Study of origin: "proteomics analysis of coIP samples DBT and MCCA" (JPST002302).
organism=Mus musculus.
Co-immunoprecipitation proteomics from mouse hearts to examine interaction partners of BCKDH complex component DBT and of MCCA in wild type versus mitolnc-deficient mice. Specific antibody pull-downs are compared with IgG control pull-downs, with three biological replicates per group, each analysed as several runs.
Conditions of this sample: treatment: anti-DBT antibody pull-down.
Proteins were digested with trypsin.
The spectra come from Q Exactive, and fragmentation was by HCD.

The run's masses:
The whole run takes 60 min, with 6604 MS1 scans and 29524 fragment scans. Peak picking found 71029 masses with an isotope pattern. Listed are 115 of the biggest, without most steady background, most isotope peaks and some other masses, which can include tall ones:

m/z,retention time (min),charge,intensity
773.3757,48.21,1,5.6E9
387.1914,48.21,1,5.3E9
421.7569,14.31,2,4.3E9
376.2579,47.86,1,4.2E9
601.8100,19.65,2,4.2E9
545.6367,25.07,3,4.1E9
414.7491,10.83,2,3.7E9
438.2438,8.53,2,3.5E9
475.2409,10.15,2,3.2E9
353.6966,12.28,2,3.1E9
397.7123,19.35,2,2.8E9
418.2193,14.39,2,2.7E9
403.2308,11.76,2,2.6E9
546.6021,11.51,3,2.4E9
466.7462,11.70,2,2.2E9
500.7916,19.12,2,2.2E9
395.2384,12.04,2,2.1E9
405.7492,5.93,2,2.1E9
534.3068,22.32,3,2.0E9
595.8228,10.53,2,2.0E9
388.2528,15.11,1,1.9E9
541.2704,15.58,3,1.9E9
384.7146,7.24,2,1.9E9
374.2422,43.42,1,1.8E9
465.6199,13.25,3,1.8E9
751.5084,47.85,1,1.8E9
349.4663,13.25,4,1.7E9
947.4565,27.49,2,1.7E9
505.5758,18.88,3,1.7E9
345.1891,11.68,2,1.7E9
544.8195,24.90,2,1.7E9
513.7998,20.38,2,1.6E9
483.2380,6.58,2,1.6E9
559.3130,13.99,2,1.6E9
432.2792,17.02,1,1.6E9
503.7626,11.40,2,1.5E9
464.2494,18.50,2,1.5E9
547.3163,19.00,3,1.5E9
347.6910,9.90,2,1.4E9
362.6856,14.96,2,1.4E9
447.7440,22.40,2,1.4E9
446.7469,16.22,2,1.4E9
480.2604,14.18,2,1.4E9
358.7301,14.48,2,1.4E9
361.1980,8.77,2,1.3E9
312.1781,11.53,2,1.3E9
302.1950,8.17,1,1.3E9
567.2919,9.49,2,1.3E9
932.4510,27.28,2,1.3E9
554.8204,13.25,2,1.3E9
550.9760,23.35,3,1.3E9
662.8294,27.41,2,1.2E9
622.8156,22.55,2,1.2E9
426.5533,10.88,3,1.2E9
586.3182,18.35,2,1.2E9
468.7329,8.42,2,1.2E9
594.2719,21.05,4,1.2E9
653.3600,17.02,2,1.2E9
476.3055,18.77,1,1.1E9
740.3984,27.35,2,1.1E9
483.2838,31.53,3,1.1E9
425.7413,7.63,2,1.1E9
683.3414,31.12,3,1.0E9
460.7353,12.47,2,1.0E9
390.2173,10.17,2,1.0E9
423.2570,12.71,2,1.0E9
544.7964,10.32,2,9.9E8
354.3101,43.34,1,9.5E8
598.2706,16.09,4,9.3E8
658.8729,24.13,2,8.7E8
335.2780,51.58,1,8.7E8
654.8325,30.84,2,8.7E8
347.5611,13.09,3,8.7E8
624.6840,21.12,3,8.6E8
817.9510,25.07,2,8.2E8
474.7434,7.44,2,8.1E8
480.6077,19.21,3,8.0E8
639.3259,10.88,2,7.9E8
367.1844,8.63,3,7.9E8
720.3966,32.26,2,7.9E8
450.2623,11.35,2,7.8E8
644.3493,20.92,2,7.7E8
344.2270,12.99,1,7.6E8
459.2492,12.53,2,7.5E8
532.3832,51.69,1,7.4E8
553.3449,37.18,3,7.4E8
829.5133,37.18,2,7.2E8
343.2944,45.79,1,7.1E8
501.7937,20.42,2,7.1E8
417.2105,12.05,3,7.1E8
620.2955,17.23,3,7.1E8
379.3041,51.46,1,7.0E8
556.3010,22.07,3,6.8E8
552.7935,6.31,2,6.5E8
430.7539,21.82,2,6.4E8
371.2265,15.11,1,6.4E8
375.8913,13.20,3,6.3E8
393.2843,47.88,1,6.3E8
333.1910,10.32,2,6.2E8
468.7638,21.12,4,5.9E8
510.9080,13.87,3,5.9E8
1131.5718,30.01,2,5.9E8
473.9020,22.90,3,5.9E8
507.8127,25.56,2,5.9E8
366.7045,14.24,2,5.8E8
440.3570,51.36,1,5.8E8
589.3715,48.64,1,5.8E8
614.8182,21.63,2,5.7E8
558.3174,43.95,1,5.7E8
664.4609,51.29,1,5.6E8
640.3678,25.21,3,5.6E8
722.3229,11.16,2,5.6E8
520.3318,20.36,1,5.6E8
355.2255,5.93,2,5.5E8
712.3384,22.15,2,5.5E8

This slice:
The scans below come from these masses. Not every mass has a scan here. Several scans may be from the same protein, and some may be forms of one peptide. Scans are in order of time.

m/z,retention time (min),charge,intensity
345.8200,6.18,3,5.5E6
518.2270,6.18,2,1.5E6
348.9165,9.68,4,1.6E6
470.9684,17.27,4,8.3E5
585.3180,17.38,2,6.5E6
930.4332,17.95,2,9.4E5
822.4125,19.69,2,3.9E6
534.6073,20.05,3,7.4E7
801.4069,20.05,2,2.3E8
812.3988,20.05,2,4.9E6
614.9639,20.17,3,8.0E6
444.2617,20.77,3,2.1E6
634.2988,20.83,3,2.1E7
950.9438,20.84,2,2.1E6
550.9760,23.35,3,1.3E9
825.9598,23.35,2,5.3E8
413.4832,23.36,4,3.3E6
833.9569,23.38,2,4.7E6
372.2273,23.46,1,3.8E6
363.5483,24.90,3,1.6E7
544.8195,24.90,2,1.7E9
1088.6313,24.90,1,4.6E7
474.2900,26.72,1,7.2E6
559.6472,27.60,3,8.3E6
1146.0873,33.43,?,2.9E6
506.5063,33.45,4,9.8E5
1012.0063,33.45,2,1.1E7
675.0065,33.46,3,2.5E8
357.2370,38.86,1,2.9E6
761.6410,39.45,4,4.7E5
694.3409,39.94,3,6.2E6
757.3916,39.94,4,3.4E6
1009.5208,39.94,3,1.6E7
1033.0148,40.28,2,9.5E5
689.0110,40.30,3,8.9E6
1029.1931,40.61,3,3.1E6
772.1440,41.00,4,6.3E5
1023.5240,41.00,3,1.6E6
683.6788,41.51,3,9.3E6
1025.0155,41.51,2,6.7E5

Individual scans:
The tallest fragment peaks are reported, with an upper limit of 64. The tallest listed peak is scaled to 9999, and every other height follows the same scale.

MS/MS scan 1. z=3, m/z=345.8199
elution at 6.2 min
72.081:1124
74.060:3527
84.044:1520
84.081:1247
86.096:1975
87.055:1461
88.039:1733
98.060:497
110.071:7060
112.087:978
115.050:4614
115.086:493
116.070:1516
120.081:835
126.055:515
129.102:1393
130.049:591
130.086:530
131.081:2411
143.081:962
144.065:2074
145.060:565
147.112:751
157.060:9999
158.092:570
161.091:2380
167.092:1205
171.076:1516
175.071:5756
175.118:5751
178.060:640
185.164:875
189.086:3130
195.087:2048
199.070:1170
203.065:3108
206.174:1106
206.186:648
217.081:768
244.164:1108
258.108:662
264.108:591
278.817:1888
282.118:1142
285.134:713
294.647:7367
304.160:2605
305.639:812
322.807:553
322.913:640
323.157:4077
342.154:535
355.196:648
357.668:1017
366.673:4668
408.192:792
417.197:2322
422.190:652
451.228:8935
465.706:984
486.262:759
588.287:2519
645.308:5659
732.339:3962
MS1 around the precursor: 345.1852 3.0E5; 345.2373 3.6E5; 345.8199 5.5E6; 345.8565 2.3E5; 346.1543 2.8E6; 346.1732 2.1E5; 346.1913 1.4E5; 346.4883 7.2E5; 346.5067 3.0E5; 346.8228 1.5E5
Match: SDTSGHFER (almost certain)
Protein: Annexin A7 (Anxa7, Q07076)
Labelled peaks: 74.060 = immonium T, 84.044 = immonium E-H2O, 88.039 = immonium D, 110.071 = immonium H, 112.087 = immonium R-NH3, 120.081 = immonium F, 145.060 = int SG, 158.092 = y1-NH3, 161.091 = int TS-CO, 167.092 = int GH-CO, 171.076 = int TS-H2O, 175.071 = a2, 175.118 = y1, 189.086 = int TS, 195.087 = int GH, 199.070 = int DT-H2O, 203.065 = b2, 217.081 = int DT, 264.108 = int SGH-H2O, 282.118 = int SGH, 285.134 = int HF, 294.647 = y4^2+, 304.160 = y2, 323.157 = y5^2+, 342.154 = int GHF, 357.668 = y6-H2O^2+, 366.673 = y6^2+, 408.192 = y7-H2O^2+, 417.197 = y7^2+, 451.228 = y3, 465.706 = y8-H2O^2+, 588.287 = y4, 645.308 = y5, 732.339 = y6

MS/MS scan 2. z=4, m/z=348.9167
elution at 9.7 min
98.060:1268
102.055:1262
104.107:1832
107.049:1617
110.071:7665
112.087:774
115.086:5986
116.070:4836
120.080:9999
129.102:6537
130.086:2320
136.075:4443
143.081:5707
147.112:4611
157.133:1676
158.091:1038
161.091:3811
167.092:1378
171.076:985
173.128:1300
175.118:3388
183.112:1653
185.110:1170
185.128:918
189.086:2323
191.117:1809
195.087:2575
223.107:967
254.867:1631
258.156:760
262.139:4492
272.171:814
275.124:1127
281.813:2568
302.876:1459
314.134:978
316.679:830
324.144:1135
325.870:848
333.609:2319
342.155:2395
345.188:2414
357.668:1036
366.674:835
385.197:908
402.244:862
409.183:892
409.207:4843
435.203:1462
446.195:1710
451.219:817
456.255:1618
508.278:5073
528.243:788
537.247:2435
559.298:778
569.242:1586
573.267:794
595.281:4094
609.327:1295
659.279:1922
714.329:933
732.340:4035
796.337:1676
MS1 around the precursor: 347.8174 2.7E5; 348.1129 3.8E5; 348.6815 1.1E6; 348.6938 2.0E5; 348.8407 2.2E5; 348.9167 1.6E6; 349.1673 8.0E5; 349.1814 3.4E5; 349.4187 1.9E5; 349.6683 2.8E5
Match: IAAFGHHSYSM[+15.9949]R (almost certain)
Protein: Long-chain fatty acid transport protein 1 (Slc27a1, Q60714)
Labelled peaks: 110.071 = immonium H, 112.087 = immonium R-NH3, 120.080 = immonium F, 136.075 = immonium Y, 157.133 = a2, 158.091 = y1-NH3, 175.118 = y1, 185.128 = b2, 258.156 = y2-CH4SO, 342.155 = int FGH, 345.188 = y3-CH4SO, 409.183 = y3, 537.247 = y9-CH4SO^2+, 569.242 = y9^2+, 595.281 = y5-CH4SO, 659.279 = y5, 732.340 = y6-CH4SO, 796.337 = y6

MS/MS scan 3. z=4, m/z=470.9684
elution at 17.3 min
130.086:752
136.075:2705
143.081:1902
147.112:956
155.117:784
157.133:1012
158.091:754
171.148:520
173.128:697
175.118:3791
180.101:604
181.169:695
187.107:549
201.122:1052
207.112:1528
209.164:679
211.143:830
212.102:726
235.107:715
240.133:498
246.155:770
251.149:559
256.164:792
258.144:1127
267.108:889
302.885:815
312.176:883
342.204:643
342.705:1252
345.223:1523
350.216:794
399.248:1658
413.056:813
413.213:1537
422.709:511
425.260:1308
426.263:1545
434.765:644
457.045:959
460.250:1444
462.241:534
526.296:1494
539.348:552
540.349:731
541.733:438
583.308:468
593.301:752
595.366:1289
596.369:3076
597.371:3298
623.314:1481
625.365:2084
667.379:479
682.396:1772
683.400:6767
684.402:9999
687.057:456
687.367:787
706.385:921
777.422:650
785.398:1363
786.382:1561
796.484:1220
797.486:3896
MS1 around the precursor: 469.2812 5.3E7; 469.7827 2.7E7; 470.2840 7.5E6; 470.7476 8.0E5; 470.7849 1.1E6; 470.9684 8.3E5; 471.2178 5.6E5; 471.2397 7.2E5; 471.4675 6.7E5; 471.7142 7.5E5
Match: IM[+15.9949]DPNIVGNEHYDVAR and a sodium ion in place of a proton (+21.982 Da), position not fixed by the fragments (less likely); IMDP[+15.9949]NIVGNEHYDVAR + a sodium ion in place of a proton (+21.982 Da) (site open) (less likely)
The peaks do not settle the modification site.
Protein: ATP synthase F(1) complex catalytic subunit beta, mitochondrial (Atp5f1b, P56480), if the peptide is right
Labelled peaks, taking the likeliest candidate: 136.075 = immonium Y, 158.091 = y1-NH3, 175.118 = y1, 246.155 = y2, 345.223 = y3, 460.250 = y4, 541.733 = y9^2+, 623.314 = y5

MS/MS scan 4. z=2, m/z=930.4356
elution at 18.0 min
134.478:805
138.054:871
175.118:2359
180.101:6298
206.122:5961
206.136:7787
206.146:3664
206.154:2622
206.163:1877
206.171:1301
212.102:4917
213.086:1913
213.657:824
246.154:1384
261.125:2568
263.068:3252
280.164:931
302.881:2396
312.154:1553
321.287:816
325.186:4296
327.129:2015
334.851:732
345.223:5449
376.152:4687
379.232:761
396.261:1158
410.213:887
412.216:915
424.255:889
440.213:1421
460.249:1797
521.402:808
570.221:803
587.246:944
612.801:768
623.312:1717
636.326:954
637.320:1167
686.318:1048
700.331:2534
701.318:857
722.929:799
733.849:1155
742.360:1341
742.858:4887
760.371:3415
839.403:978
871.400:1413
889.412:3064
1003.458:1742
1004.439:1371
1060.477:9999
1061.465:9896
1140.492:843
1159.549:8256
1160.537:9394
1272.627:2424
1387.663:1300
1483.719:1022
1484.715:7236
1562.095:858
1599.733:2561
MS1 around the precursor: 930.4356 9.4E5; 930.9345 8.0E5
Match: IM[+15.9949]DPNIVGN[+0.9840]EHYDVAR (more likely than not); IM[+15.9949]DPN[+0.9840]IVGNEHYDVAR (less likely)
The peaks do not settle the modification site.
Protein: ATP synthase F(1) complex catalytic subunit beta, mitochondrial (Atp5f1b, P56480)
Labelled peaks, taking the likeliest candidate: 175.118 = y1, 212.102 = int PN, 213.086 = int DP, 246.154 = y2, 261.125 = b2, 263.068 = int M[+15.9949]D, 312.154 = b3-CH4SO, 325.186 = int PNI, 327.129 = int DPN, 345.223 = y3, 376.152 = b3, 424.255 = int PNIV, 440.213 = int DPNI, 460.249 = y4, 570.221 = b5-NH3, 587.246 = b5, 623.312 = y5, 700.331 = b6, 733.849 = y13-H2O^2+, 742.360 = y6-H2O, 742.858 = y13^2+, 760.371 = y6, 871.400 = y7-H2O, 889.412 = y7, 1004.439 = y8, 1061.465 = y9, 1160.537 = y10, 1387.663 = y12, 1484.715 = y13, 1599.733 = y14

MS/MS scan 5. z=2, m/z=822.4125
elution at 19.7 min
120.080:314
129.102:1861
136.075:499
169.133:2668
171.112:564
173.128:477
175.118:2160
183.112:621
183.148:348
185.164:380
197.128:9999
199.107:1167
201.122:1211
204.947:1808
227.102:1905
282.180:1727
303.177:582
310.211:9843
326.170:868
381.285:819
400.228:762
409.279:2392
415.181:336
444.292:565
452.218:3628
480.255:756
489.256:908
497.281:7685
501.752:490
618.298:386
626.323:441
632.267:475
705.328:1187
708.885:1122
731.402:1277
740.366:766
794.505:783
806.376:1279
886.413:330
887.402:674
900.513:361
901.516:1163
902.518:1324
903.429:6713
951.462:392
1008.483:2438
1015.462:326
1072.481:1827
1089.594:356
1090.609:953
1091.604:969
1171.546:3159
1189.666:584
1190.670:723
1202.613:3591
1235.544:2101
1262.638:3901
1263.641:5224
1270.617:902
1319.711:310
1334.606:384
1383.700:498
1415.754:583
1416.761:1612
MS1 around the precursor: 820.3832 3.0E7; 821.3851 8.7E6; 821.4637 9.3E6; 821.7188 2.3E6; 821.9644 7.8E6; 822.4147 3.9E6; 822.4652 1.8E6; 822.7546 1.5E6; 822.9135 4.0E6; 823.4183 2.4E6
Match: [+26.0157]-VALVYGQM[+15.9949]NEPPGAR (highly likely)
Protein: ATP synthase F(1) complex catalytic subunit beta, mitochondrial (Atp5f1b, P56480)
Labelled peaks: 136.075 = immonium Y, 169.133 = a2, 175.118 = y1, 197.128 = b2, 199.107 = int EP-CO, 227.102 = int EP, 303.177 = y3, 310.211 = b3, 381.285 = a4, 400.228 = y4, 409.279 = b4, 480.255 = y5-NH3, 497.281 = y5, 626.323 = y6, 740.366 = y7, 887.402 = y8, 951.462 = y9-CH4SO, 1008.483 = y10-CH4SO, 1015.462 = y9, 1072.481 = y10, 1171.546 = y11-CH4SO, 1235.544 = y11, 1270.617 = y12-CH4SO, 1334.606 = y12, 1383.700 = y13-CH4SO

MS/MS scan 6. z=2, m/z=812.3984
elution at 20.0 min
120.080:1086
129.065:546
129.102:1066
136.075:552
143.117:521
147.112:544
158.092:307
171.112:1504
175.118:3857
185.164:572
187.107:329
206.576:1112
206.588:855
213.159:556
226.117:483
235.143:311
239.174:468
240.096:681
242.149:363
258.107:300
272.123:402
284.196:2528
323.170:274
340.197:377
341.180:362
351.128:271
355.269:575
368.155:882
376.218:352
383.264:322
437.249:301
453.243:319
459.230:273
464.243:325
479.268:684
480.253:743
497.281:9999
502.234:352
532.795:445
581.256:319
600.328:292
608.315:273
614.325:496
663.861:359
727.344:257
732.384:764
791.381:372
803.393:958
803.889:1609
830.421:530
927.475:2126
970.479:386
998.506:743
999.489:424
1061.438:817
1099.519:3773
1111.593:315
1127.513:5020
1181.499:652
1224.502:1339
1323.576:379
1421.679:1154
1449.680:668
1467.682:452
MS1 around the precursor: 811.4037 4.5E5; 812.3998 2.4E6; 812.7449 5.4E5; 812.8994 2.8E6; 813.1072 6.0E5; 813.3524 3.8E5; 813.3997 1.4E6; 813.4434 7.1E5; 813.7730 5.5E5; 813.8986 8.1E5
Match: VALVYGQMNEPPGAR + a sodium ion in place of a proton (+21.982 Da) (site open) (less likely)
Protein: ATP synthase F(1) complex catalytic subunit beta, mitochondrial (Atp5f1b, P56480), if the peptide is right
Labelled peaks: 129.065 = int GA, 136.075 = immonium Y, 143.117 = a2, 158.092 = y1-NH3, 171.112 = b2, 175.118 = y1, 185.164 = int LV-CO, 213.159 = int LV, 226.117 = int PGA, 284.196 = b3, 323.170 = int PPGA, 355.269 = a4, 376.218 = int LVY, 383.264 = b4, 480.253 = y5-NH3, 497.281 = y5, 727.344 = y13^2+, 803.393 = prec-H2O^2+, 803.889 = prec-NH3^2+, 1061.438 = y10-NH3, 1099.519 = a10, 1127.513 = b10, 1224.502 = y11-NH3, 1323.576 = y12-NH3, 1421.679 = a14, 1449.680 = b14

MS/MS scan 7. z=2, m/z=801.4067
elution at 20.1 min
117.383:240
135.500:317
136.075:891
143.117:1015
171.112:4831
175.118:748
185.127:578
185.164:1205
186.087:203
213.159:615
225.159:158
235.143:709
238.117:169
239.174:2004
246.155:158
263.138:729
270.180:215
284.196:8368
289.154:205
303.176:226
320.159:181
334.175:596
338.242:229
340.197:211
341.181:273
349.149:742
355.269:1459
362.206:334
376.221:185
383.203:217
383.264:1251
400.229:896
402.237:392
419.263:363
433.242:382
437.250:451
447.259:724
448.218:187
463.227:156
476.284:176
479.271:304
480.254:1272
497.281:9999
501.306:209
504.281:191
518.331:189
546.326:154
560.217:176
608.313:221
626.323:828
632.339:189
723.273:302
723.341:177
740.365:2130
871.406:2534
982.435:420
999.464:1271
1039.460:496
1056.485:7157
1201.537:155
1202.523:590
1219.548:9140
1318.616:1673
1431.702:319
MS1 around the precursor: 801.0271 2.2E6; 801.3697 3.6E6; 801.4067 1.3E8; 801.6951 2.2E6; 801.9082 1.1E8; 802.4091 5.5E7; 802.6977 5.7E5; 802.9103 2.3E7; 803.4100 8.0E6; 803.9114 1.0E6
Relative to scan 5, the neutral mass is about 42.01 Da lighter. Recurring here: scan 5's y1, y3, y4, y5, y6 and y7.
Match: VALVYGQMNEPPGAR (almost certain)
Protein: ATP synthase F(1) complex catalytic subunit beta, mitochondrial (Atp5f1b, P56480)
Labelled peaks: 136.075 = immonium Y, 143.117 = a2, 171.112 = b2, 175.118 = y1, 185.127 = int AL, 185.164 = int LV-CO, 186.087 = int GQ, 213.159 = int LV, 235.143 = int VY-CO, 246.155 = y2, 263.138 = int VY, 284.196 = b3, 303.176 = y3, 320.159 = int VYG, 349.149 = int YGQ, 355.269 = a4, 376.221 = int LVY, 383.203 = y4-NH3, 383.264 = b4, 400.229 = y4, 433.242 = int LVYG, 447.259 = int ALVY, 448.218 = int VYGQ, 480.254 = y5-NH3, 497.281 = y5, 518.331 = a5, 546.326 = b5, 608.313 = y6-H2O, 626.323 = y6, 723.341 = y7-NH3, 740.365 = y7, 871.406 = y8, 982.435 = y9-NH3, 999.464 = y9, 1039.460 = y10-NH3, 1056.485 = y10, 1201.537 = y11-H2O, 1202.523 = y11-NH3, 1219.548 = y11, 1318.616 = y12, 1431.702 = y13

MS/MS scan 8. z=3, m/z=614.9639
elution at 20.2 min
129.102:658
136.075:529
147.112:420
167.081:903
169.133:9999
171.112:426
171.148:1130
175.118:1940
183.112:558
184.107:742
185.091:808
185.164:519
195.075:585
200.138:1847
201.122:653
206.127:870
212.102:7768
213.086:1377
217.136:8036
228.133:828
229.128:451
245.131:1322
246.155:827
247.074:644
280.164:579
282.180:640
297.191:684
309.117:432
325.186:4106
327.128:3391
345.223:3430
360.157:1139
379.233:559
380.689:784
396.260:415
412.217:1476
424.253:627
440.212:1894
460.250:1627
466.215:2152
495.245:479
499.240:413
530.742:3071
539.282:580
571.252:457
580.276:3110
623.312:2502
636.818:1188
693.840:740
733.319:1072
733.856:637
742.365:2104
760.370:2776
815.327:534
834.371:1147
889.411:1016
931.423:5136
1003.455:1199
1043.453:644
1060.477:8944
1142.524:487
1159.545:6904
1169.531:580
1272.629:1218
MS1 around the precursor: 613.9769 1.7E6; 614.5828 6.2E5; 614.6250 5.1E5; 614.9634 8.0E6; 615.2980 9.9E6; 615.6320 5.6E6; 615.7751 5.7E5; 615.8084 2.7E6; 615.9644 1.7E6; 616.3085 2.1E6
Match: IMDPNIVGNEHYDVAR (almost certain)
Protein: ATP synthase F(1) complex catalytic subunit beta, mitochondrial (Atp5f1b, P56480)
Labelled peaks: 136.075 = immonium Y, 171.112 = int VA, 175.118 = y1, 184.107 = int PN-CO, 185.091 = int DP-CO, 200.138 = int NI-CO, 212.102 = int PN, 213.086 = int DP, 217.136 = a2, 228.133 = int NI, 229.128 = y2-NH3, 245.131 = b2, 246.155 = y2, 247.074 = int MD, 325.186 = int PNI, 327.128 = int DPN, 345.223 = y3, 360.157 = b3, 380.689 = y6^2+, 424.253 = int PNIV, 440.212 = int DPNI, 460.250 = y4, 495.245 = y13^3+, 530.742 = y9^2+, 571.252 = b5, 580.276 = y10^2+, 623.312 = y5, 636.818 = y11^2+, 693.840 = y12^2+, 733.856 = y13-NH3^2+, 742.365 = y13^2+, 760.370 = y6, 889.411 = y7, 1003.455 = y8, 1043.453 = y9-NH3, 1060.477 = y9, 1142.524 = y10-NH3, 1159.545 = y10, 1272.629 = y11

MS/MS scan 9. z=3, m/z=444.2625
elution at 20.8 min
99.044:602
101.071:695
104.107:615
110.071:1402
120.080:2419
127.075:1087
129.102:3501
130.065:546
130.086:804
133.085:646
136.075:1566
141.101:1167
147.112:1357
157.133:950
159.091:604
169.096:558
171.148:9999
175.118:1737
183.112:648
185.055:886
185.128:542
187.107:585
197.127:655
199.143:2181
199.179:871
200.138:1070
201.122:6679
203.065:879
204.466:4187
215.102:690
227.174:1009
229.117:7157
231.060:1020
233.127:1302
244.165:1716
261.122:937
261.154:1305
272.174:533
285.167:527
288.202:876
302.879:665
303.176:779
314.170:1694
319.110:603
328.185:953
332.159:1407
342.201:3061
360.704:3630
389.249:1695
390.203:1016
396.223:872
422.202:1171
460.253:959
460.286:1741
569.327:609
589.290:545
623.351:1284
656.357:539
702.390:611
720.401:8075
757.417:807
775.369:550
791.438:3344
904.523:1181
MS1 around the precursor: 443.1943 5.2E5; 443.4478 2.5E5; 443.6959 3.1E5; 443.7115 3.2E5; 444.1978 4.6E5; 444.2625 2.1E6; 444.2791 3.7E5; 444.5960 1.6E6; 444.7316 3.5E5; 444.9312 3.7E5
Match: VVDLLAPYAKGGK (almost certain)
Protein: ATP synthase F(1) complex catalytic subunit beta, mitochondrial (Atp5f1b, P56480)
Labelled peaks: 129.102 = y1-H2O, 130.086 = y1-NH3, 136.075 = immonium Y, 147.112 = y1, 171.148 = a2, 187.107 = y2-NH3, 199.143 = b2, 261.154 = y3, 314.170 = b3, 328.185 = int VDL, 332.159 = int APY, 342.201 = int DLL, 360.704 = y7^2+, 389.249 = y4, 396.223 = y8^2+, 460.253 = int PYAK, 460.286 = y5, 623.351 = y6, 720.401 = y7, 791.438 = y8, 904.523 = y9

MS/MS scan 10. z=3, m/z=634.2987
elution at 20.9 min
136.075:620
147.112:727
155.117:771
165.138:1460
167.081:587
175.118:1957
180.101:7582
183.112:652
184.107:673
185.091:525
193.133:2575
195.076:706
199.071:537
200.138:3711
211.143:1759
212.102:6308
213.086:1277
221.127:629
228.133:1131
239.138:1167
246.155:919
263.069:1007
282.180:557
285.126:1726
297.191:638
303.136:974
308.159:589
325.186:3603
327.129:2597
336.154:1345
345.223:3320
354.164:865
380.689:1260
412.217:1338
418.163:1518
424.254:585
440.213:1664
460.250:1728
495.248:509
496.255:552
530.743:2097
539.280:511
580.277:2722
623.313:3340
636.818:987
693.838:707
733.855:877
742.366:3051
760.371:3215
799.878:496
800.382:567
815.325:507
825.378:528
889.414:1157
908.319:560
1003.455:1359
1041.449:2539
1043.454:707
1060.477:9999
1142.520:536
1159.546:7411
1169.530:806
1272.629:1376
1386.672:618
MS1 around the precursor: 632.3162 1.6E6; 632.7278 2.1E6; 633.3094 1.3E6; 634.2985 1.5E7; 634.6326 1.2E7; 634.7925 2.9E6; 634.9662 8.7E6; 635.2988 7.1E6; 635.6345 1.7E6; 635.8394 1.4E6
Against scan 8, the neutral mass is about 58.00 Da heavier. Shared peaks include scan 8's y9^2+, y10, y10^2+, y11, y11^2+, y12^2+, y13^2+ and y13^3+. Moved by the same mass: that scan's b2 to 303.136, b3 to 418.163.
Match: [+42.0106]-IM[+15.9949]DPNIVGNEHYDVAR (highly likely)
Protein: ATP synthase F(1) complex catalytic subunit beta, mitochondrial (Atp5f1b, P56480)
Labelled peaks: 136.075 = immonium Y, 175.118 = y1, 184.107 = int PN-CO, 185.091 = int DP-CO, 200.138 = int NI-CO, 212.102 = int PN, 213.086 = int DP, 228.133 = int NI, 239.138 = b2-CH4SO, 246.155 = y2, 263.069 = int M[+15.9949]D, 285.126 = b2-H2O, 303.136 = b2, 325.186 = int PNI, 327.129 = int DPN, 345.223 = y3, 354.164 = b3-CH4SO, 380.689 = y6^2+, 418.163 = b3, 424.254 = int PNIV, 440.213 = int DPNI, 460.250 = y4, 495.248 = y13^3+, 530.743 = y9^2+, 580.277 = y10^2+, 623.313 = y5, 636.818 = y11^2+, 693.838 = y12^2+, 733.855 = y13-NH3^2+, 742.366 = y13^2+, 760.371 = y6, 799.878 = y14^2+, 800.382 = y14^2+ isotope, 889.414 = y7, 1003.455 = y8, 1043.454 = y9-NH3, 1060.477 = y9, 1142.520 = y10-NH3, 1159.546 = y10, 1272.629 = y11, 1386.672 = y12

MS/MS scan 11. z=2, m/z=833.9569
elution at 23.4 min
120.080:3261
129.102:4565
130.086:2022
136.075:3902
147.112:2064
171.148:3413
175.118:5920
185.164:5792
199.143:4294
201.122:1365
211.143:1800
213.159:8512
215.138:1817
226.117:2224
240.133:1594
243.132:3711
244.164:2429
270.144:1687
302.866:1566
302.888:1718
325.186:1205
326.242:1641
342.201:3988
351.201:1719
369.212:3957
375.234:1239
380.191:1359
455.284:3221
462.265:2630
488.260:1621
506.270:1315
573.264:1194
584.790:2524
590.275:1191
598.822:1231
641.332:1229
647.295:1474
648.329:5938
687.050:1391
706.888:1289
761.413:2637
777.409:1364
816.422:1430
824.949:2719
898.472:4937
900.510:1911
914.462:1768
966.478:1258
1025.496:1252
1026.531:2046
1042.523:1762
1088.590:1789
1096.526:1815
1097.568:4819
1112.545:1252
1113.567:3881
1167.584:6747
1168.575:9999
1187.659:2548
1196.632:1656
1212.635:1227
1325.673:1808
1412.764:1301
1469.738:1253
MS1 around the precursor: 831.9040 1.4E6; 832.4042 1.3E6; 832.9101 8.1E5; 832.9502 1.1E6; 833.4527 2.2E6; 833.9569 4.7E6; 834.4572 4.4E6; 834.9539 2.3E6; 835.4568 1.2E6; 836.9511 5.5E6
Match: LVLEVAQH[+15.9949]LGESTVR (more likely than not)
Protein: ATP synthase F(1) complex catalytic subunit beta, mitochondrial (Atp5f1b, P56480), if the peptide is right
Labelled peaks: 175.118 = y1, 185.164 = a2, 213.159 = b2, 326.242 = b3, 342.201 = int VLE, 375.234 = y3, 455.284 = b4, 462.265 = y4, 648.329 = y6, 761.413 = y7, 777.409 = y14^2+, 824.949 = prec-H2O^2+, 914.462 = y8, 1025.496 = y9-NH3, 1042.523 = y9, 1096.526 = y10-NH3, 1113.567 = y10, 1212.635 = y11

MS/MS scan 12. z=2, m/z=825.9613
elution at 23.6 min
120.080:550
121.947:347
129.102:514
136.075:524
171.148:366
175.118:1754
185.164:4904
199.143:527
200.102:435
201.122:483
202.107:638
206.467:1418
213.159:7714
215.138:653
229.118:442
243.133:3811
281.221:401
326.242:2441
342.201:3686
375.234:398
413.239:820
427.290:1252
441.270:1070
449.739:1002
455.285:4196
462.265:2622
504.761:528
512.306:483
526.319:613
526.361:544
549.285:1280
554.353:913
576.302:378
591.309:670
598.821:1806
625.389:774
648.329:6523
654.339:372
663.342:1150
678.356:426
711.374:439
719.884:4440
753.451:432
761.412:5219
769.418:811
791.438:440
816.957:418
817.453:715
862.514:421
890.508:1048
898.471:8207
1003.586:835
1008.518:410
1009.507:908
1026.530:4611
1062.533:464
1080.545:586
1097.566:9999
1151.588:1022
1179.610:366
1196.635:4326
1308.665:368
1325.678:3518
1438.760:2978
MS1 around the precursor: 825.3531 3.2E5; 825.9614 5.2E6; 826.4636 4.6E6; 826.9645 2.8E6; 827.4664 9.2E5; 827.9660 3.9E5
Match: LVLEVAQHLGESTVR (almost certain)
Protein: ATP synthase F(1) complex catalytic subunit beta, mitochondrial (Atp5f1b, P56480)
Labelled peaks: 175.118 = y1, 185.164 = a2, 200.102 = int AQ, 201.122 = int TV, 213.159 = b2, 215.138 = int LE-CO, 229.118 = int EV, 243.133 = int LE, 326.242 = b3, 342.201 = int VLE, 375.234 = y3, 413.239 = int LEVA, 427.290 = a4, 441.270 = int VLEV, 449.739 = y8^2+, 455.285 = b4, 462.265 = y4, 504.761 = y9-H2O^2+, 526.361 = a5, 549.285 = y10^2+, 554.353 = b5, 591.309 = y5, 598.821 = y11^2+, 625.389 = b6, 648.329 = y6, 654.339 = y12-H2O^2+, 663.342 = y12^2+, 711.374 = y13-NH3^2+, 719.884 = y13^2+, 753.451 = b7, 761.412 = y7, 769.418 = y14^2+, 816.957 = prec-H2O^2+, 817.453 = prec-NH3^2+, 862.514 = a8, 890.508 = b8, 898.471 = y8, 1003.586 = b9, 1008.518 = y9-H2O, 1009.507 = y9-NH3, 1026.530 = y9, 1080.545 = y10-NH3, 1097.566 = y10, 1179.610 = y11-NH3, 1196.635 = y11, 1325.678 = y12, 1438.760 = y13

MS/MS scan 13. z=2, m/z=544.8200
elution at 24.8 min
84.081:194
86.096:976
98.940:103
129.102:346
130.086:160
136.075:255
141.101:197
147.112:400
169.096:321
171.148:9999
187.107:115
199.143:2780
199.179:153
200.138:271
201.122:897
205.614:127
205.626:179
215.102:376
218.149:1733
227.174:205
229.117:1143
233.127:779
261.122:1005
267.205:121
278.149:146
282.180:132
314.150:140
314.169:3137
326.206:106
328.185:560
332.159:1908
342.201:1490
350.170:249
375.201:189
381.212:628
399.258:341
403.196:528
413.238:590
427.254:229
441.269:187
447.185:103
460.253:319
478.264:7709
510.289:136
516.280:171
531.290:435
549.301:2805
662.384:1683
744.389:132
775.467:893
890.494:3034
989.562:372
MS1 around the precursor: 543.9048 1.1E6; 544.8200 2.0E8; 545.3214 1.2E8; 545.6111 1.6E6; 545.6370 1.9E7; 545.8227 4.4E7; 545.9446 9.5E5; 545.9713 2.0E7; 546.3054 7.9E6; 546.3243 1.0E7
Against scan 9, this peptide measures about 242.14 Da lighter. The peaks in common include scan 9's b2, b3 and y1. Moved by the same mass: scan 9's y5 to 218.149 (y2 here), y6 to 381.212 (y3 here), y7 to 478.264 (y4 here), y8 to 549.301 (y5 here), y9 to 662.384 (y6 here).
Match: VVDLLAPYAK (almost certain)
Protein: ATP synthase F(1) complex catalytic subunit beta, mitochondrial (Atp5f1b, P56480)
Labelled peaks: 84.081 = immonium K-NH3, 86.096 = immonium L/I, 129.102 = y1-H2O, 130.086 = y1-NH3, 136.075 = immonium Y, 141.101 = int AP-CO, 147.112 = y1, 169.096 = int AP, 171.148 = a2, 187.107 = int VD-CO, 199.143 = b2, 199.179 = int LL-CO, 200.138 = y2-H2O, 201.122 = y2-NH3, 215.102 = int VD, 218.149 = y2, 227.174 = int LL, 229.117 = int DL, 233.127 = int PY-CO, 261.122 = int PY, 282.180 = int LAP, 314.169 = b3, 328.185 = int VDL, 332.159 = int APY, 342.201 = int DLL, 381.212 = y3, 399.258 = a4, 403.196 = int APYA, 413.238 = int DLLA, 427.254 = b4, 441.269 = int VDLL, 460.253 = y4-H2O, 478.264 = y4, 549.301 = y5, 662.384 = y6, 775.467 = y7, 890.494 = y8, 989.562 = y9

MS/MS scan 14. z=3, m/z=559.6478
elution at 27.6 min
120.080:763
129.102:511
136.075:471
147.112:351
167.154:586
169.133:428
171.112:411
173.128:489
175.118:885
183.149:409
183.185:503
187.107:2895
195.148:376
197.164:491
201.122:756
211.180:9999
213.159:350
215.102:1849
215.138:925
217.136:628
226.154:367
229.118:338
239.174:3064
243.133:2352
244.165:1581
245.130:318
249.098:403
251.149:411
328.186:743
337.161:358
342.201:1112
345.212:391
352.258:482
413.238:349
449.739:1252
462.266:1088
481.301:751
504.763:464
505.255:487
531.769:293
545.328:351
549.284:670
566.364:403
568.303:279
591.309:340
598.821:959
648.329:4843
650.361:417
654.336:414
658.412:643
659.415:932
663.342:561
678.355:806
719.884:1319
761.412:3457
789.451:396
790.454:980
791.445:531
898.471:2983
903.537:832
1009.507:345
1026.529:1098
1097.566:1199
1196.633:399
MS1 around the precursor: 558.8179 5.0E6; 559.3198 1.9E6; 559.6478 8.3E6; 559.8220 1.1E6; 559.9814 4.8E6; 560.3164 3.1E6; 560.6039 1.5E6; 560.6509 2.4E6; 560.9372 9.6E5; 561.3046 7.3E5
Compared with scan 12, this peptide measures about 26.01 Da heavier. The peaks in common include that scan's y8^2+, y9, y10, y10^2+, y11, y11^2+, y12^2+ and y13^2+. Moved by the same mass: that scan's b2 to 239.174, b3 to 352.258, b4 to 481.301.
Match: [+26.0157]-LVLEVAQHLGESTVR (more likely than not)
Protein: ATP synthase F(1) complex catalytic subunit beta, mitochondrial (Atp5f1b, P56480), if the peptide is right
Labelled peaks: 171.112 = int VA, 173.128 = int TV-CO, 175.118 = y1, 201.122 = int TV, 211.180 = a2, 213.159 = int VL, 215.138 = int LE-CO, 229.118 = int EV, 239.174 = b2, 243.133 = int LE, 251.149 = int HL, 337.161 = int AQH, 342.201 = int VLE, 352.258 = b3, 413.238 = int LEVA, 449.739 = y8^2+, 462.266 = y4, 481.301 = b4, 504.763 = y9-H2O^2+, 505.255 = y9-NH3^2+, 549.284 = y10^2+, 591.309 = y5, 598.821 = y11^2+, 648.329 = y6, 654.336 = y12-H2O^2+, 663.342 = y12^2+, 719.884 = y13^2+, 761.412 = y7, 898.471 = y8, 1009.507 = y9-NH3, 1026.529 = y9, 1097.566 = y10, 1196.633 = y11

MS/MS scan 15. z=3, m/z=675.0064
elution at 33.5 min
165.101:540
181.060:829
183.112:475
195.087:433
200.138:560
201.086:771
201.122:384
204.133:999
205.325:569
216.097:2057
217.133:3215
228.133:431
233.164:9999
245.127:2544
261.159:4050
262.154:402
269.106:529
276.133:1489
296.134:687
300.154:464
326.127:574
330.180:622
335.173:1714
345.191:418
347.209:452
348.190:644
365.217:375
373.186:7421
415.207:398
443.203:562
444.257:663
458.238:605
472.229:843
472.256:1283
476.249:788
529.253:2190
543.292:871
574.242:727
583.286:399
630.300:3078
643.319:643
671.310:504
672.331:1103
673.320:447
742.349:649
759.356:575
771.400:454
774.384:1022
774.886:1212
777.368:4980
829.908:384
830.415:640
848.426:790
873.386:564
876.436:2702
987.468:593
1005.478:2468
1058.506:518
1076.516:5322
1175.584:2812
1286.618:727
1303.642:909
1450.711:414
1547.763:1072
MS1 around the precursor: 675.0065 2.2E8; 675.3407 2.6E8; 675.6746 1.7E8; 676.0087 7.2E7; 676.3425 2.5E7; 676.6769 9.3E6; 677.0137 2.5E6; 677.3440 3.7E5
Match: FLSQPFQVAEVFTGHMGK (almost certain)
Protein: ATP synthase F(1) complex catalytic subunit beta, mitochondrial (Atp5f1b, P56480)
Labelled peaks: 183.112 = int LS-H2O, 195.087 = int GH, 200.138 = int QV-CO, 201.086 = int AE, 201.122 = int LS, 204.133 = y2, 216.097 = int SQ, 217.133 = int PF-CO, 228.133 = int QV, 233.164 = a2, 245.127 = int PF, 261.159 = b2, 269.106 = int HM, 276.133 = int FQ, 296.134 = int TGH, 300.154 = int VAE, 326.127 = int GHM, 330.180 = b3-H2O, 335.173 = y3, 348.190 = b3, 373.186 = int QPF, 443.203 = int FTGH, 458.238 = b4-H2O, 472.229 = y4, 472.256 = int PFQV, 476.249 = b4, 529.253 = y5, 543.292 = int PFQVA, 630.300 = y6, 643.319 = y12-H2O^2+, 672.331 = int PFQVAE, 759.356 = y7-H2O, 774.384 = y14^2+, 774.886 = y14^2+ isotope, 777.368 = y7, 830.415 = b7-H2O, 848.426 = b7, 876.436 = y8, 987.468 = y9-H2O, 1005.478 = y9, 1058.506 = y10-H2O, 1076.516 = y10, 1175.584 = y11, 1286.618 = y12-NH3, 1303.642 = y12, 1450.711 = y13, 1547.763 = y14

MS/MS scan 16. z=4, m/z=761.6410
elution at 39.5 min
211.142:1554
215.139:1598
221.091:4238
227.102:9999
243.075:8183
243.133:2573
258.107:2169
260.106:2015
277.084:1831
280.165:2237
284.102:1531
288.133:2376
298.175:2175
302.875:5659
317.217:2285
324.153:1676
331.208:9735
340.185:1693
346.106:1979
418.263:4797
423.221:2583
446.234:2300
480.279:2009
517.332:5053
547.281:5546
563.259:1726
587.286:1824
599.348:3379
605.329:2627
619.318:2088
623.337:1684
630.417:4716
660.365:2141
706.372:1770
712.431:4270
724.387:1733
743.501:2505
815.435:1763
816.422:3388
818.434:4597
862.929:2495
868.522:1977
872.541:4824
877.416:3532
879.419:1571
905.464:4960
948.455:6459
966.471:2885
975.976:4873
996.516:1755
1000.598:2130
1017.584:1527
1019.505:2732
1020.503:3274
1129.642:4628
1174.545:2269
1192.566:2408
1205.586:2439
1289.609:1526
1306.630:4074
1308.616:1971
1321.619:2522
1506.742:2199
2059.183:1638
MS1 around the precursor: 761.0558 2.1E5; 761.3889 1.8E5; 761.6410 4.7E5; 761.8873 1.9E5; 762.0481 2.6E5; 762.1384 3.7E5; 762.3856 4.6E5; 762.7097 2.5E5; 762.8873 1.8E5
Match: Q[+0.9840]FAPIHAEAPEFIEM[+15.9949]SVEQEILVTGIK (more likely than not); QFAPIHAEAPEFIEM[+15.9949]SVEQEILVTGIK picked at isotope +1 (less likely)
Deamidation and a 13C precursor both add about 1 Da.
Protein: ATP synthase F(1) complex catalytic subunit beta, mitochondrial (Atp5f1b, P56480)
Labelled peaks, taking the likeliest candidate: 317.217 = y3, 418.263 = y4, 517.332 = y5, 619.318 = int PIHAEA, 630.417 = y6, 743.501 = y7, 872.541 = y8, 877.416 = b8-H2O, 948.455 = b9-H2O, 966.471 = b9, 1000.598 = y9, 1129.642 = y10, 1174.545 = b11-H2O, 1192.566 = b11, 1321.619 = b12-H2O

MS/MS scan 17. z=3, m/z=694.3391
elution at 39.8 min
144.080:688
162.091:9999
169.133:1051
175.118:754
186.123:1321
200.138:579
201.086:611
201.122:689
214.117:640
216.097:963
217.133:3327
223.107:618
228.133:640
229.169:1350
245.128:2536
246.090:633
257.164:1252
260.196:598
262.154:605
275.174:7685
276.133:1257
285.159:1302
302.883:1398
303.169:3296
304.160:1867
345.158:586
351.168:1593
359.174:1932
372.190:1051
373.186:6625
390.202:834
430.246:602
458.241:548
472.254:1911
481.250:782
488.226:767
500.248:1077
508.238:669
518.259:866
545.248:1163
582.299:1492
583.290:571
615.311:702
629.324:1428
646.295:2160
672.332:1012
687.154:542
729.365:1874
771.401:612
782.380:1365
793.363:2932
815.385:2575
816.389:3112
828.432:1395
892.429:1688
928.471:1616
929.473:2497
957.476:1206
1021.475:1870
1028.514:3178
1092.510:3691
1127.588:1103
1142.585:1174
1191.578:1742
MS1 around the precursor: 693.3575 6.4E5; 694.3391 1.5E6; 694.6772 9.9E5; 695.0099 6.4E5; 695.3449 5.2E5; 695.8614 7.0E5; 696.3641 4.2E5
Match: [+42.0106]-FLSQPFQVAEVFTGHM[+15.9949]GK (highly likely)
Protein: ATP synthase F(1) complex catalytic subunit beta, mitochondrial (Atp5f1b, P56480)
Labelled peaks: 162.091 = a1, 186.123 = y2-H2O, 200.138 = int QV-CO, 201.086 = int AE, 201.122 = int LS, 216.097 = int SQ, 217.133 = int PF-CO, 228.133 = int QV, 245.128 = int PF, 275.174 = a2, 276.133 = int FQ, 285.159 = b2-H2O, 303.169 = b2, 351.168 = y3, 372.190 = b3-H2O, 373.186 = int QPF, 390.202 = b3, 472.254 = int PFQV, 481.250 = y5-CH4SO, 488.226 = y4, 500.248 = b4-H2O, 518.259 = b4, 545.248 = y5, 582.299 = y6-CH4SO, 615.311 = b5, 646.295 = y6, 672.332 = int PFQVAE, 729.365 = y7-CH4SO, 782.380 = y14^2+, 793.363 = y7, 828.432 = y8-CH4SO, 892.429 = y8, 957.476 = y9-CH4SO, 1021.475 = y9, 1028.514 = y10-CH4SO, 1092.510 = y10, 1191.578 = y11

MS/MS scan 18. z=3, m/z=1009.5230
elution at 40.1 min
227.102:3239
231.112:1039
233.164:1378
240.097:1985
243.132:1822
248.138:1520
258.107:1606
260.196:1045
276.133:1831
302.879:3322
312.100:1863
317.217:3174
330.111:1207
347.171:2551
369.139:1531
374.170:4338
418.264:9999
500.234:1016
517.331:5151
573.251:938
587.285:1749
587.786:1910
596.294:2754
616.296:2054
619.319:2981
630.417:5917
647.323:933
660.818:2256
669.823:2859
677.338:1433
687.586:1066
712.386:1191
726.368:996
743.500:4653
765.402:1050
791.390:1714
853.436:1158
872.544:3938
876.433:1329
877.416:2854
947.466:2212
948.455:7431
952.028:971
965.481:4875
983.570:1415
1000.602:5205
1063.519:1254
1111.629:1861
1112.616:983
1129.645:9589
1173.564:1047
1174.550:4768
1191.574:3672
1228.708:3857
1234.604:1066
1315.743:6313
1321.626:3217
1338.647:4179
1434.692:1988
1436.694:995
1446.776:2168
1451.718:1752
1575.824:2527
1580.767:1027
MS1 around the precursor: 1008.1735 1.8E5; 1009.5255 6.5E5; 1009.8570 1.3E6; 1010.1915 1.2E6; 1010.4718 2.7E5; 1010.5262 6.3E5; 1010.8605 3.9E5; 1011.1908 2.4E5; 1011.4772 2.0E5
Match: QFAPIHAEAPEFIEMSVEQEILVTGIK (almost certain)
Protein: ATP synthase F(1) complex catalytic subunit beta, mitochondrial (Atp5f1b, P56480)
Labelled peaks: 227.102 = int PE, 240.097 = int EQ-H2O, 243.132 = int IE, 248.138 = a2, 258.107 = int EQ, 260.196 = y2, 276.133 = b2, 317.217 = y3, 347.171 = b3, 374.170 = int PEF, 418.264 = y4, 500.234 = int EQEI, 517.331 = y5, 587.285 = b11-H2O^2+, 587.786 = b11-H2O^2+ isotope, 596.294 = b11^2+, 616.296 = int PEFIE, 619.319 = int PIHAEA, 630.417 = y6, 660.818 = b12-H2O^2+, 669.823 = b12^2+, 677.338 = b6-NH3, 726.368 = b13^2+, 743.500 = y7, 765.402 = b7, 872.544 = y8, 876.433 = b8-H2O, 877.416 = b8-NH3, 947.466 = b9-H2O, 948.455 = b9-NH3, 965.481 = b9, 983.570 = y9-NH3, 1000.602 = y9, 1111.629 = y10-H2O, 1112.616 = y10-NH3, 1129.645 = y10, 1173.564 = b11-H2O, 1174.550 = b11-NH3, 1191.574 = b11, 1228.708 = y11, 1315.743 = y12, 1321.626 = b12-NH3, 1338.647 = b12, 1434.692 = b13-NH3, 1446.776 = y13, 1451.718 = b13, 1575.824 = y14, 1580.767 = b14

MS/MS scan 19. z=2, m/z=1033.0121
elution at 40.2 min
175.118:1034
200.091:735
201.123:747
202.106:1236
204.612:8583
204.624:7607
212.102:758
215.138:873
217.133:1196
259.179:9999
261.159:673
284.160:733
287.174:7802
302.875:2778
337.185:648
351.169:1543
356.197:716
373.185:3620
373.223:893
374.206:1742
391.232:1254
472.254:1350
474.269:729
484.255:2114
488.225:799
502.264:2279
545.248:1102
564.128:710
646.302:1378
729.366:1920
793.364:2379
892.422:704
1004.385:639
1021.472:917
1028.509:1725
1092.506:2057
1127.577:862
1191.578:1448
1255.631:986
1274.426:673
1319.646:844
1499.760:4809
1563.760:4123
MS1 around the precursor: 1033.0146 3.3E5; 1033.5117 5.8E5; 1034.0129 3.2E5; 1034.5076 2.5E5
Compared with scan 17, the neutral mass is about 15.99 Da lighter. The peaks in common include scan 17's y4, y5, y6, y7, y8, y9, y10 and y11. Moved by the same mass: that scan's b2 to 287.174, b3 to 374.206, b4 to 502.264.
Match: [+26.0157]-FLSQPFQVAEVFTGHM[+15.9949]GK (highly likely)
Protein: ATP synthase F(1) complex catalytic subunit beta, mitochondrial (Atp5f1b, P56480)
Labelled peaks: 201.123 = int LS, 259.179 = a2, 287.174 = b2, 351.169 = y3, 356.197 = b3-H2O, 373.185 = int QPF, 374.206 = b3, 472.254 = int PFQV, 474.269 = a4, 484.255 = b4-H2O, 488.225 = y4, 502.264 = b4, 545.248 = y5, 646.302 = y6, 729.366 = b6-NH3, 793.364 = y7, 892.422 = y8, 1021.472 = y9, 1028.509 = y10-CH4SO, 1092.506 = y10, 1127.577 = y11-CH4SO, 1191.578 = y11, 1255.631 = b11-NH3, 1319.646 = y12, 1499.760 = y14-CH4SO, 1563.760 = y14

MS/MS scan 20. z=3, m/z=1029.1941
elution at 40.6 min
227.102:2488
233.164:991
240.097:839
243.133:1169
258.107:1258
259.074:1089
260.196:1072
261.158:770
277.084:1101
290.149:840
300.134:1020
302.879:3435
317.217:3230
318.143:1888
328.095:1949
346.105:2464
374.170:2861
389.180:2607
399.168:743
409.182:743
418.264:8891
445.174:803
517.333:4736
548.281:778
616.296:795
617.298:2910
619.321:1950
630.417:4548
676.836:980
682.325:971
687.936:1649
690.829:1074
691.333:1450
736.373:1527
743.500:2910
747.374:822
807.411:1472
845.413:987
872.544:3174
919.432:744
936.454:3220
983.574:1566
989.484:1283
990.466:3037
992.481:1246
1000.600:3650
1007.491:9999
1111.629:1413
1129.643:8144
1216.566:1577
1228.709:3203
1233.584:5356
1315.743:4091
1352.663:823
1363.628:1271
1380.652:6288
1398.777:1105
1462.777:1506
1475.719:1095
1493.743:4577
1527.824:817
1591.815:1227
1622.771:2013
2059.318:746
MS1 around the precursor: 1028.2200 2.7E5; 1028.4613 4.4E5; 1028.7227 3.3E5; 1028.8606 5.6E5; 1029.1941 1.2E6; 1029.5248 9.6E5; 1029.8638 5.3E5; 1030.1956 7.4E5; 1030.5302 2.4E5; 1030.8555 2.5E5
Match: not identified

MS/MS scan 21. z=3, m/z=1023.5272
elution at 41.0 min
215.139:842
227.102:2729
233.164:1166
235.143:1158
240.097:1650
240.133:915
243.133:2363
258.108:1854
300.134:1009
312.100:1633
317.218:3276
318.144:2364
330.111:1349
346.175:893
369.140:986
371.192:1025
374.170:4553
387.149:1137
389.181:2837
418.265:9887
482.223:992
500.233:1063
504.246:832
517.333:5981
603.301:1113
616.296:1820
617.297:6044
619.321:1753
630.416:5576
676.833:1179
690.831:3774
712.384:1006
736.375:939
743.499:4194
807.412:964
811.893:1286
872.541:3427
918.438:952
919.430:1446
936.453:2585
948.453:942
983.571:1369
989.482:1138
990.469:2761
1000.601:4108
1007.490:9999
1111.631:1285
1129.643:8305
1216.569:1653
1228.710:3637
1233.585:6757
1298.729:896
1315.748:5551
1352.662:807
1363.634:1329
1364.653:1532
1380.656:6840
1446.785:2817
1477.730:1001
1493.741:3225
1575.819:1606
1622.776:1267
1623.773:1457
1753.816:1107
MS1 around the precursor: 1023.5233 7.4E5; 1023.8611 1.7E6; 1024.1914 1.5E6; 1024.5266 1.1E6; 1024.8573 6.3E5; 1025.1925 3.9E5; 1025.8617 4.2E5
Compared with scan 18, the neutral mass is about 42.01 Da heavier. The peaks in common include scan 18's y7, y8, y9, y10, y11, y12, y13 and y14. Moved by the same mass: scan 18's b2 to 318.144, b3 to 389.181, b7 to 807.412, b9 to 1007.490, b11 to 1233.585.
Match: [+42.0106]-QFAPIHAEAPEFIEMSVEQEILVTGIK (about even)
Protein: ATP synthase F(1) complex catalytic subunit beta, mitochondrial (Atp5f1b, P56480), if the peptide is right
Labelled peaks: 215.139 = int IE-CO, 227.102 = int PE, 240.097 = int EQ-H2O, 243.133 = int IE, 258.108 = int EQ, 300.134 = b2-H2O, 317.218 = y3, 318.144 = b2, 369.140 = int EQE-H2O, 371.192 = int QEI, 374.170 = int PEF, 387.149 = int EQE, 389.181 = b3, 418.265 = y4, 500.233 = int EQEI, 504.246 = b9^2+, 517.333 = y5, 616.296 = int PEFIE, 617.297 = b11^2+, 619.321 = int PIHAEA, 630.416 = y6, 690.831 = b12^2+, 736.375 = b6, 743.499 = y7, 807.412 = b7, 811.893 = b14^2+, 872.541 = y8, 918.438 = b8-H2O, 919.430 = b8-NH3, 936.453 = b8, 983.571 = y9-NH3, 989.482 = b9-H2O, 990.469 = b9-NH3, 1000.601 = y9, 1007.490 = b9, 1111.631 = y10-H2O, 1129.643 = y10, 1216.569 = b11-NH3, 1228.710 = y11, 1233.585 = b11, 1315.748 = y12, 1352.662 = a12, 1363.634 = b12-NH3, 1380.656 = b12, 1446.785 = y13, 1493.741 = b13, 1575.819 = y14, 1622.776 = b14, 1623.773 = b14 isotope, 1753.816 = b15

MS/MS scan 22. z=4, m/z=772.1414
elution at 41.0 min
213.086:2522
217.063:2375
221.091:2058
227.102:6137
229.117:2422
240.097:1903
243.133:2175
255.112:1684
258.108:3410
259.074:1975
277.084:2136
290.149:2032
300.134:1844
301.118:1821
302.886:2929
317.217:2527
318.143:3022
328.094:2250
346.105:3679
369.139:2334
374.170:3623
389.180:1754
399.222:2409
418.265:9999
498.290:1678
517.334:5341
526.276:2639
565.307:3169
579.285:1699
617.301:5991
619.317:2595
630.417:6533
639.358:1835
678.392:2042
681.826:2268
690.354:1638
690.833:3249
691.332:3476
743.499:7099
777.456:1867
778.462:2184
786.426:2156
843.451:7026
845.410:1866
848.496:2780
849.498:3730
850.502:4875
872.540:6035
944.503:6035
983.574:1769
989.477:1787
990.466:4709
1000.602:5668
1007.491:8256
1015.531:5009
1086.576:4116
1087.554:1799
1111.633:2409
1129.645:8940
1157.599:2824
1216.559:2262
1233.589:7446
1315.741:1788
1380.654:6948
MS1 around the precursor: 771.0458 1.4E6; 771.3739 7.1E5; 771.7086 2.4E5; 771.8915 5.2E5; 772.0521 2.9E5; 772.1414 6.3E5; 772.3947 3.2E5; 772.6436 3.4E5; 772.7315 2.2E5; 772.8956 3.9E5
Match: no reliable match

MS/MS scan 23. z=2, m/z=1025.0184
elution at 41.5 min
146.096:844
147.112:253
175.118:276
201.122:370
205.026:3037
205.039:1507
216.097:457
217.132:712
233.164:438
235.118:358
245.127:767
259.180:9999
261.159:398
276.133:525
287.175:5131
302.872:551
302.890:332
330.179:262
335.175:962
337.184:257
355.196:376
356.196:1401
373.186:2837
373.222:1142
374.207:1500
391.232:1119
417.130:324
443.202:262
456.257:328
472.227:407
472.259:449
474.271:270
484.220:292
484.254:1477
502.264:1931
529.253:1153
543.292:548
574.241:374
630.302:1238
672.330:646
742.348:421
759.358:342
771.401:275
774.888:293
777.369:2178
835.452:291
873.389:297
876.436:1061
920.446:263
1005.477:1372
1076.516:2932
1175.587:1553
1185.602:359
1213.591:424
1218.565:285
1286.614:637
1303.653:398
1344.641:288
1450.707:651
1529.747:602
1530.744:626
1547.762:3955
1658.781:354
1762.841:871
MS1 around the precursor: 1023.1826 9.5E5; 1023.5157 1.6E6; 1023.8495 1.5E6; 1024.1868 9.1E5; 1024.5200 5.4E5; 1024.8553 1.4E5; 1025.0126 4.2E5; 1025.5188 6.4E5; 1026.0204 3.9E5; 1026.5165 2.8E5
Against scan 19, the neutral mass is about 15.99 Da lighter. Recurring here: that scan's b2, b3 and b4. Moved by the same mass: scan 19's y3 to 335.175, y4 to 472.227, y5 to 529.253, y6 to 630.302, y7 to 777.369.
Match: [+26.0157]-FLSQPFQVAEVFTGHMGK (highly likely)
Protein: ATP synthase F(1) complex catalytic subunit beta, mitochondrial (Atp5f1b, P56480)
Labelled peaks: 146.096 = a1, 147.112 = y1, 201.122 = int LS, 216.097 = int SQ, 217.132 = int PF-CO, 245.127 = int PF, 259.180 = a2, 276.133 = int FQ, 287.175 = b2, 335.175 = y3, 356.196 = b3-H2O, 373.186 = int QPF, 374.207 = b3, 443.202 = int FTGH, 472.227 = y4, 474.271 = a4, 484.254 = b4-H2O, 502.264 = b4, 529.253 = y5, 543.292 = int PFQVA, 630.302 = y6, 672.330 = int PFQVAE, 759.358 = y7-H2O, 777.369 = y7, 876.436 = y8, 1005.477 = y9, 1076.516 = y10, 1175.587 = y11, 1286.614 = y12-NH3, 1303.653 = y12, 1450.707 = y13, 1529.747 = y14-H2O, 1530.744 = y14-NH3, 1547.762 = y14, 1658.781 = y15-NH3, 1762.841 = y16

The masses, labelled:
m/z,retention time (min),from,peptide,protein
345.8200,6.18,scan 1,SDTSGHFER,Anxa7
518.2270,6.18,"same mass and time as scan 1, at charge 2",SDTSGHFER,Anxa7
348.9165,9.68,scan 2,IAAFGHHSYSM[+15.9949]R,Slc27a1
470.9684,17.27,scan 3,"IM[+15.9949]DPNIVGNEHYDVAR plus a sodium ion in place of a proton (+21.982 Da), site not determined (only a guess)","Atp5f1b, if the peptide is right"
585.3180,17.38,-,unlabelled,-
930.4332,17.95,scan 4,IM[+15.9949]DPNIVGN[+0.9840]EHYDVAR (site uncertain),Atp5f1b
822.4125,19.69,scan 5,[+26.0157]-VALVYGQM[+15.9949]NEPPGAR,Atp5f1b
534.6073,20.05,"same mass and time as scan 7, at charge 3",VALVYGQMNEPPGAR,Atp5f1b
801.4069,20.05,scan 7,VALVYGQMNEPPGAR,Atp5f1b
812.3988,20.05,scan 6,"VALVYGQMNEPPGAR plus a sodium ion in place of a proton (+21.982 Da), site not determined (only a guess)","Atp5f1b, if the peptide is right"
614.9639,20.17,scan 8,IMDPNIVGNEHYDVAR,Atp5f1b
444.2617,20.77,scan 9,VVDLLAPYAKGGK,Atp5f1b
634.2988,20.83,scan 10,[+42.0106]-IM[+15.9949]DPNIVGNEHYDVAR,Atp5f1b
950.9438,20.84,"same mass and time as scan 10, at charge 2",[+42.0106]-IM[+15.9949]DPNIVGNEHYDVAR,Atp5f1b
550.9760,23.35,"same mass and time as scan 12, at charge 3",LVLEVAQHLGESTVR,Atp5f1b
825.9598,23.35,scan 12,LVLEVAQHLGESTVR,Atp5f1b
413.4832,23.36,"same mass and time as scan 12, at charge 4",LVLEVAQHLGESTVR,Atp5f1b
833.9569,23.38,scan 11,LVLEVAQH[+15.9949]LGESTVR (uncertain),"Atp5f1b, if the peptide is right"
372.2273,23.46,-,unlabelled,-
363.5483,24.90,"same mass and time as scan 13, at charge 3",VVDLLAPYAK,Atp5f1b
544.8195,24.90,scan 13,VVDLLAPYAK,Atp5f1b
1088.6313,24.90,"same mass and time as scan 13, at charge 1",VVDLLAPYAK,Atp5f1b
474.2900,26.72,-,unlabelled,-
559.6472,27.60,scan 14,[+26.0157]-LVLEVAQHLGESTVR (uncertain),"Atp5f1b, if the peptide is right"
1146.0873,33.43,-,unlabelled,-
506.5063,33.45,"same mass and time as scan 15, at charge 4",FLSQPFQVAEVFTGHMGK,Atp5f1b
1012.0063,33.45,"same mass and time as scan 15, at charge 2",FLSQPFQVAEVFTGHMGK,Atp5f1b
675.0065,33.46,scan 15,FLSQPFQVAEVFTGHMGK,Atp5f1b
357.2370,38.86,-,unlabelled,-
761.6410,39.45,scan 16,Q[+0.9840]FAPIHAEAPEFIEM[+15.9949]SVEQEILVTGIK (uncertain),Atp5f1b
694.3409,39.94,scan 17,[+42.0106]-FLSQPFQVAEVFTGHM[+15.9949]GK,Atp5f1b
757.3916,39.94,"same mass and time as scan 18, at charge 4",QFAPIHAEAPEFIEMSVEQEILVTGIK,Atp5f1b
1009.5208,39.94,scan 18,QFAPIHAEAPEFIEMSVEQEILVTGIK,Atp5f1b
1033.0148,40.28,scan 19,[+26.0157]-FLSQPFQVAEVFTGHM[+15.9949]GK,Atp5f1b
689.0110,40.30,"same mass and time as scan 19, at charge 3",[+26.0157]-FLSQPFQVAEVFTGHM[+15.9949]GK,Atp5f1b
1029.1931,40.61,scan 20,unlabelled,-
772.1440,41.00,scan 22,unlabelled,-
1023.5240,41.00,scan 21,[+42.0106]-QFAPIHAEAPEFIEMSVEQEILVTGIK (uncertain),"Atp5f1b, if the peptide is right"
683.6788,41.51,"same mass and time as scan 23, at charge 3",[+26.0157]-FLSQPFQVAEVFTGHMGK,Atp5f1b
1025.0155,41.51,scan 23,[+26.0157]-FLSQPFQVAEVFTGHMGK,Atp5f1b

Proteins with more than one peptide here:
- Scans 4, 5, 7, 8, 9, 10, 12, 13, 15, 16, 17, 18, 19 and 23: 7 peptides of ATP synthase F(1) complex catalytic subunit beta, mitochondrial (Atp5f1b, P56480). These scans cover residues 95-109, 162-201, 265-279, 407-422 and 463-480 of its 529 residues. Scans 3, 6, 11, 14 and 21 may belong here too.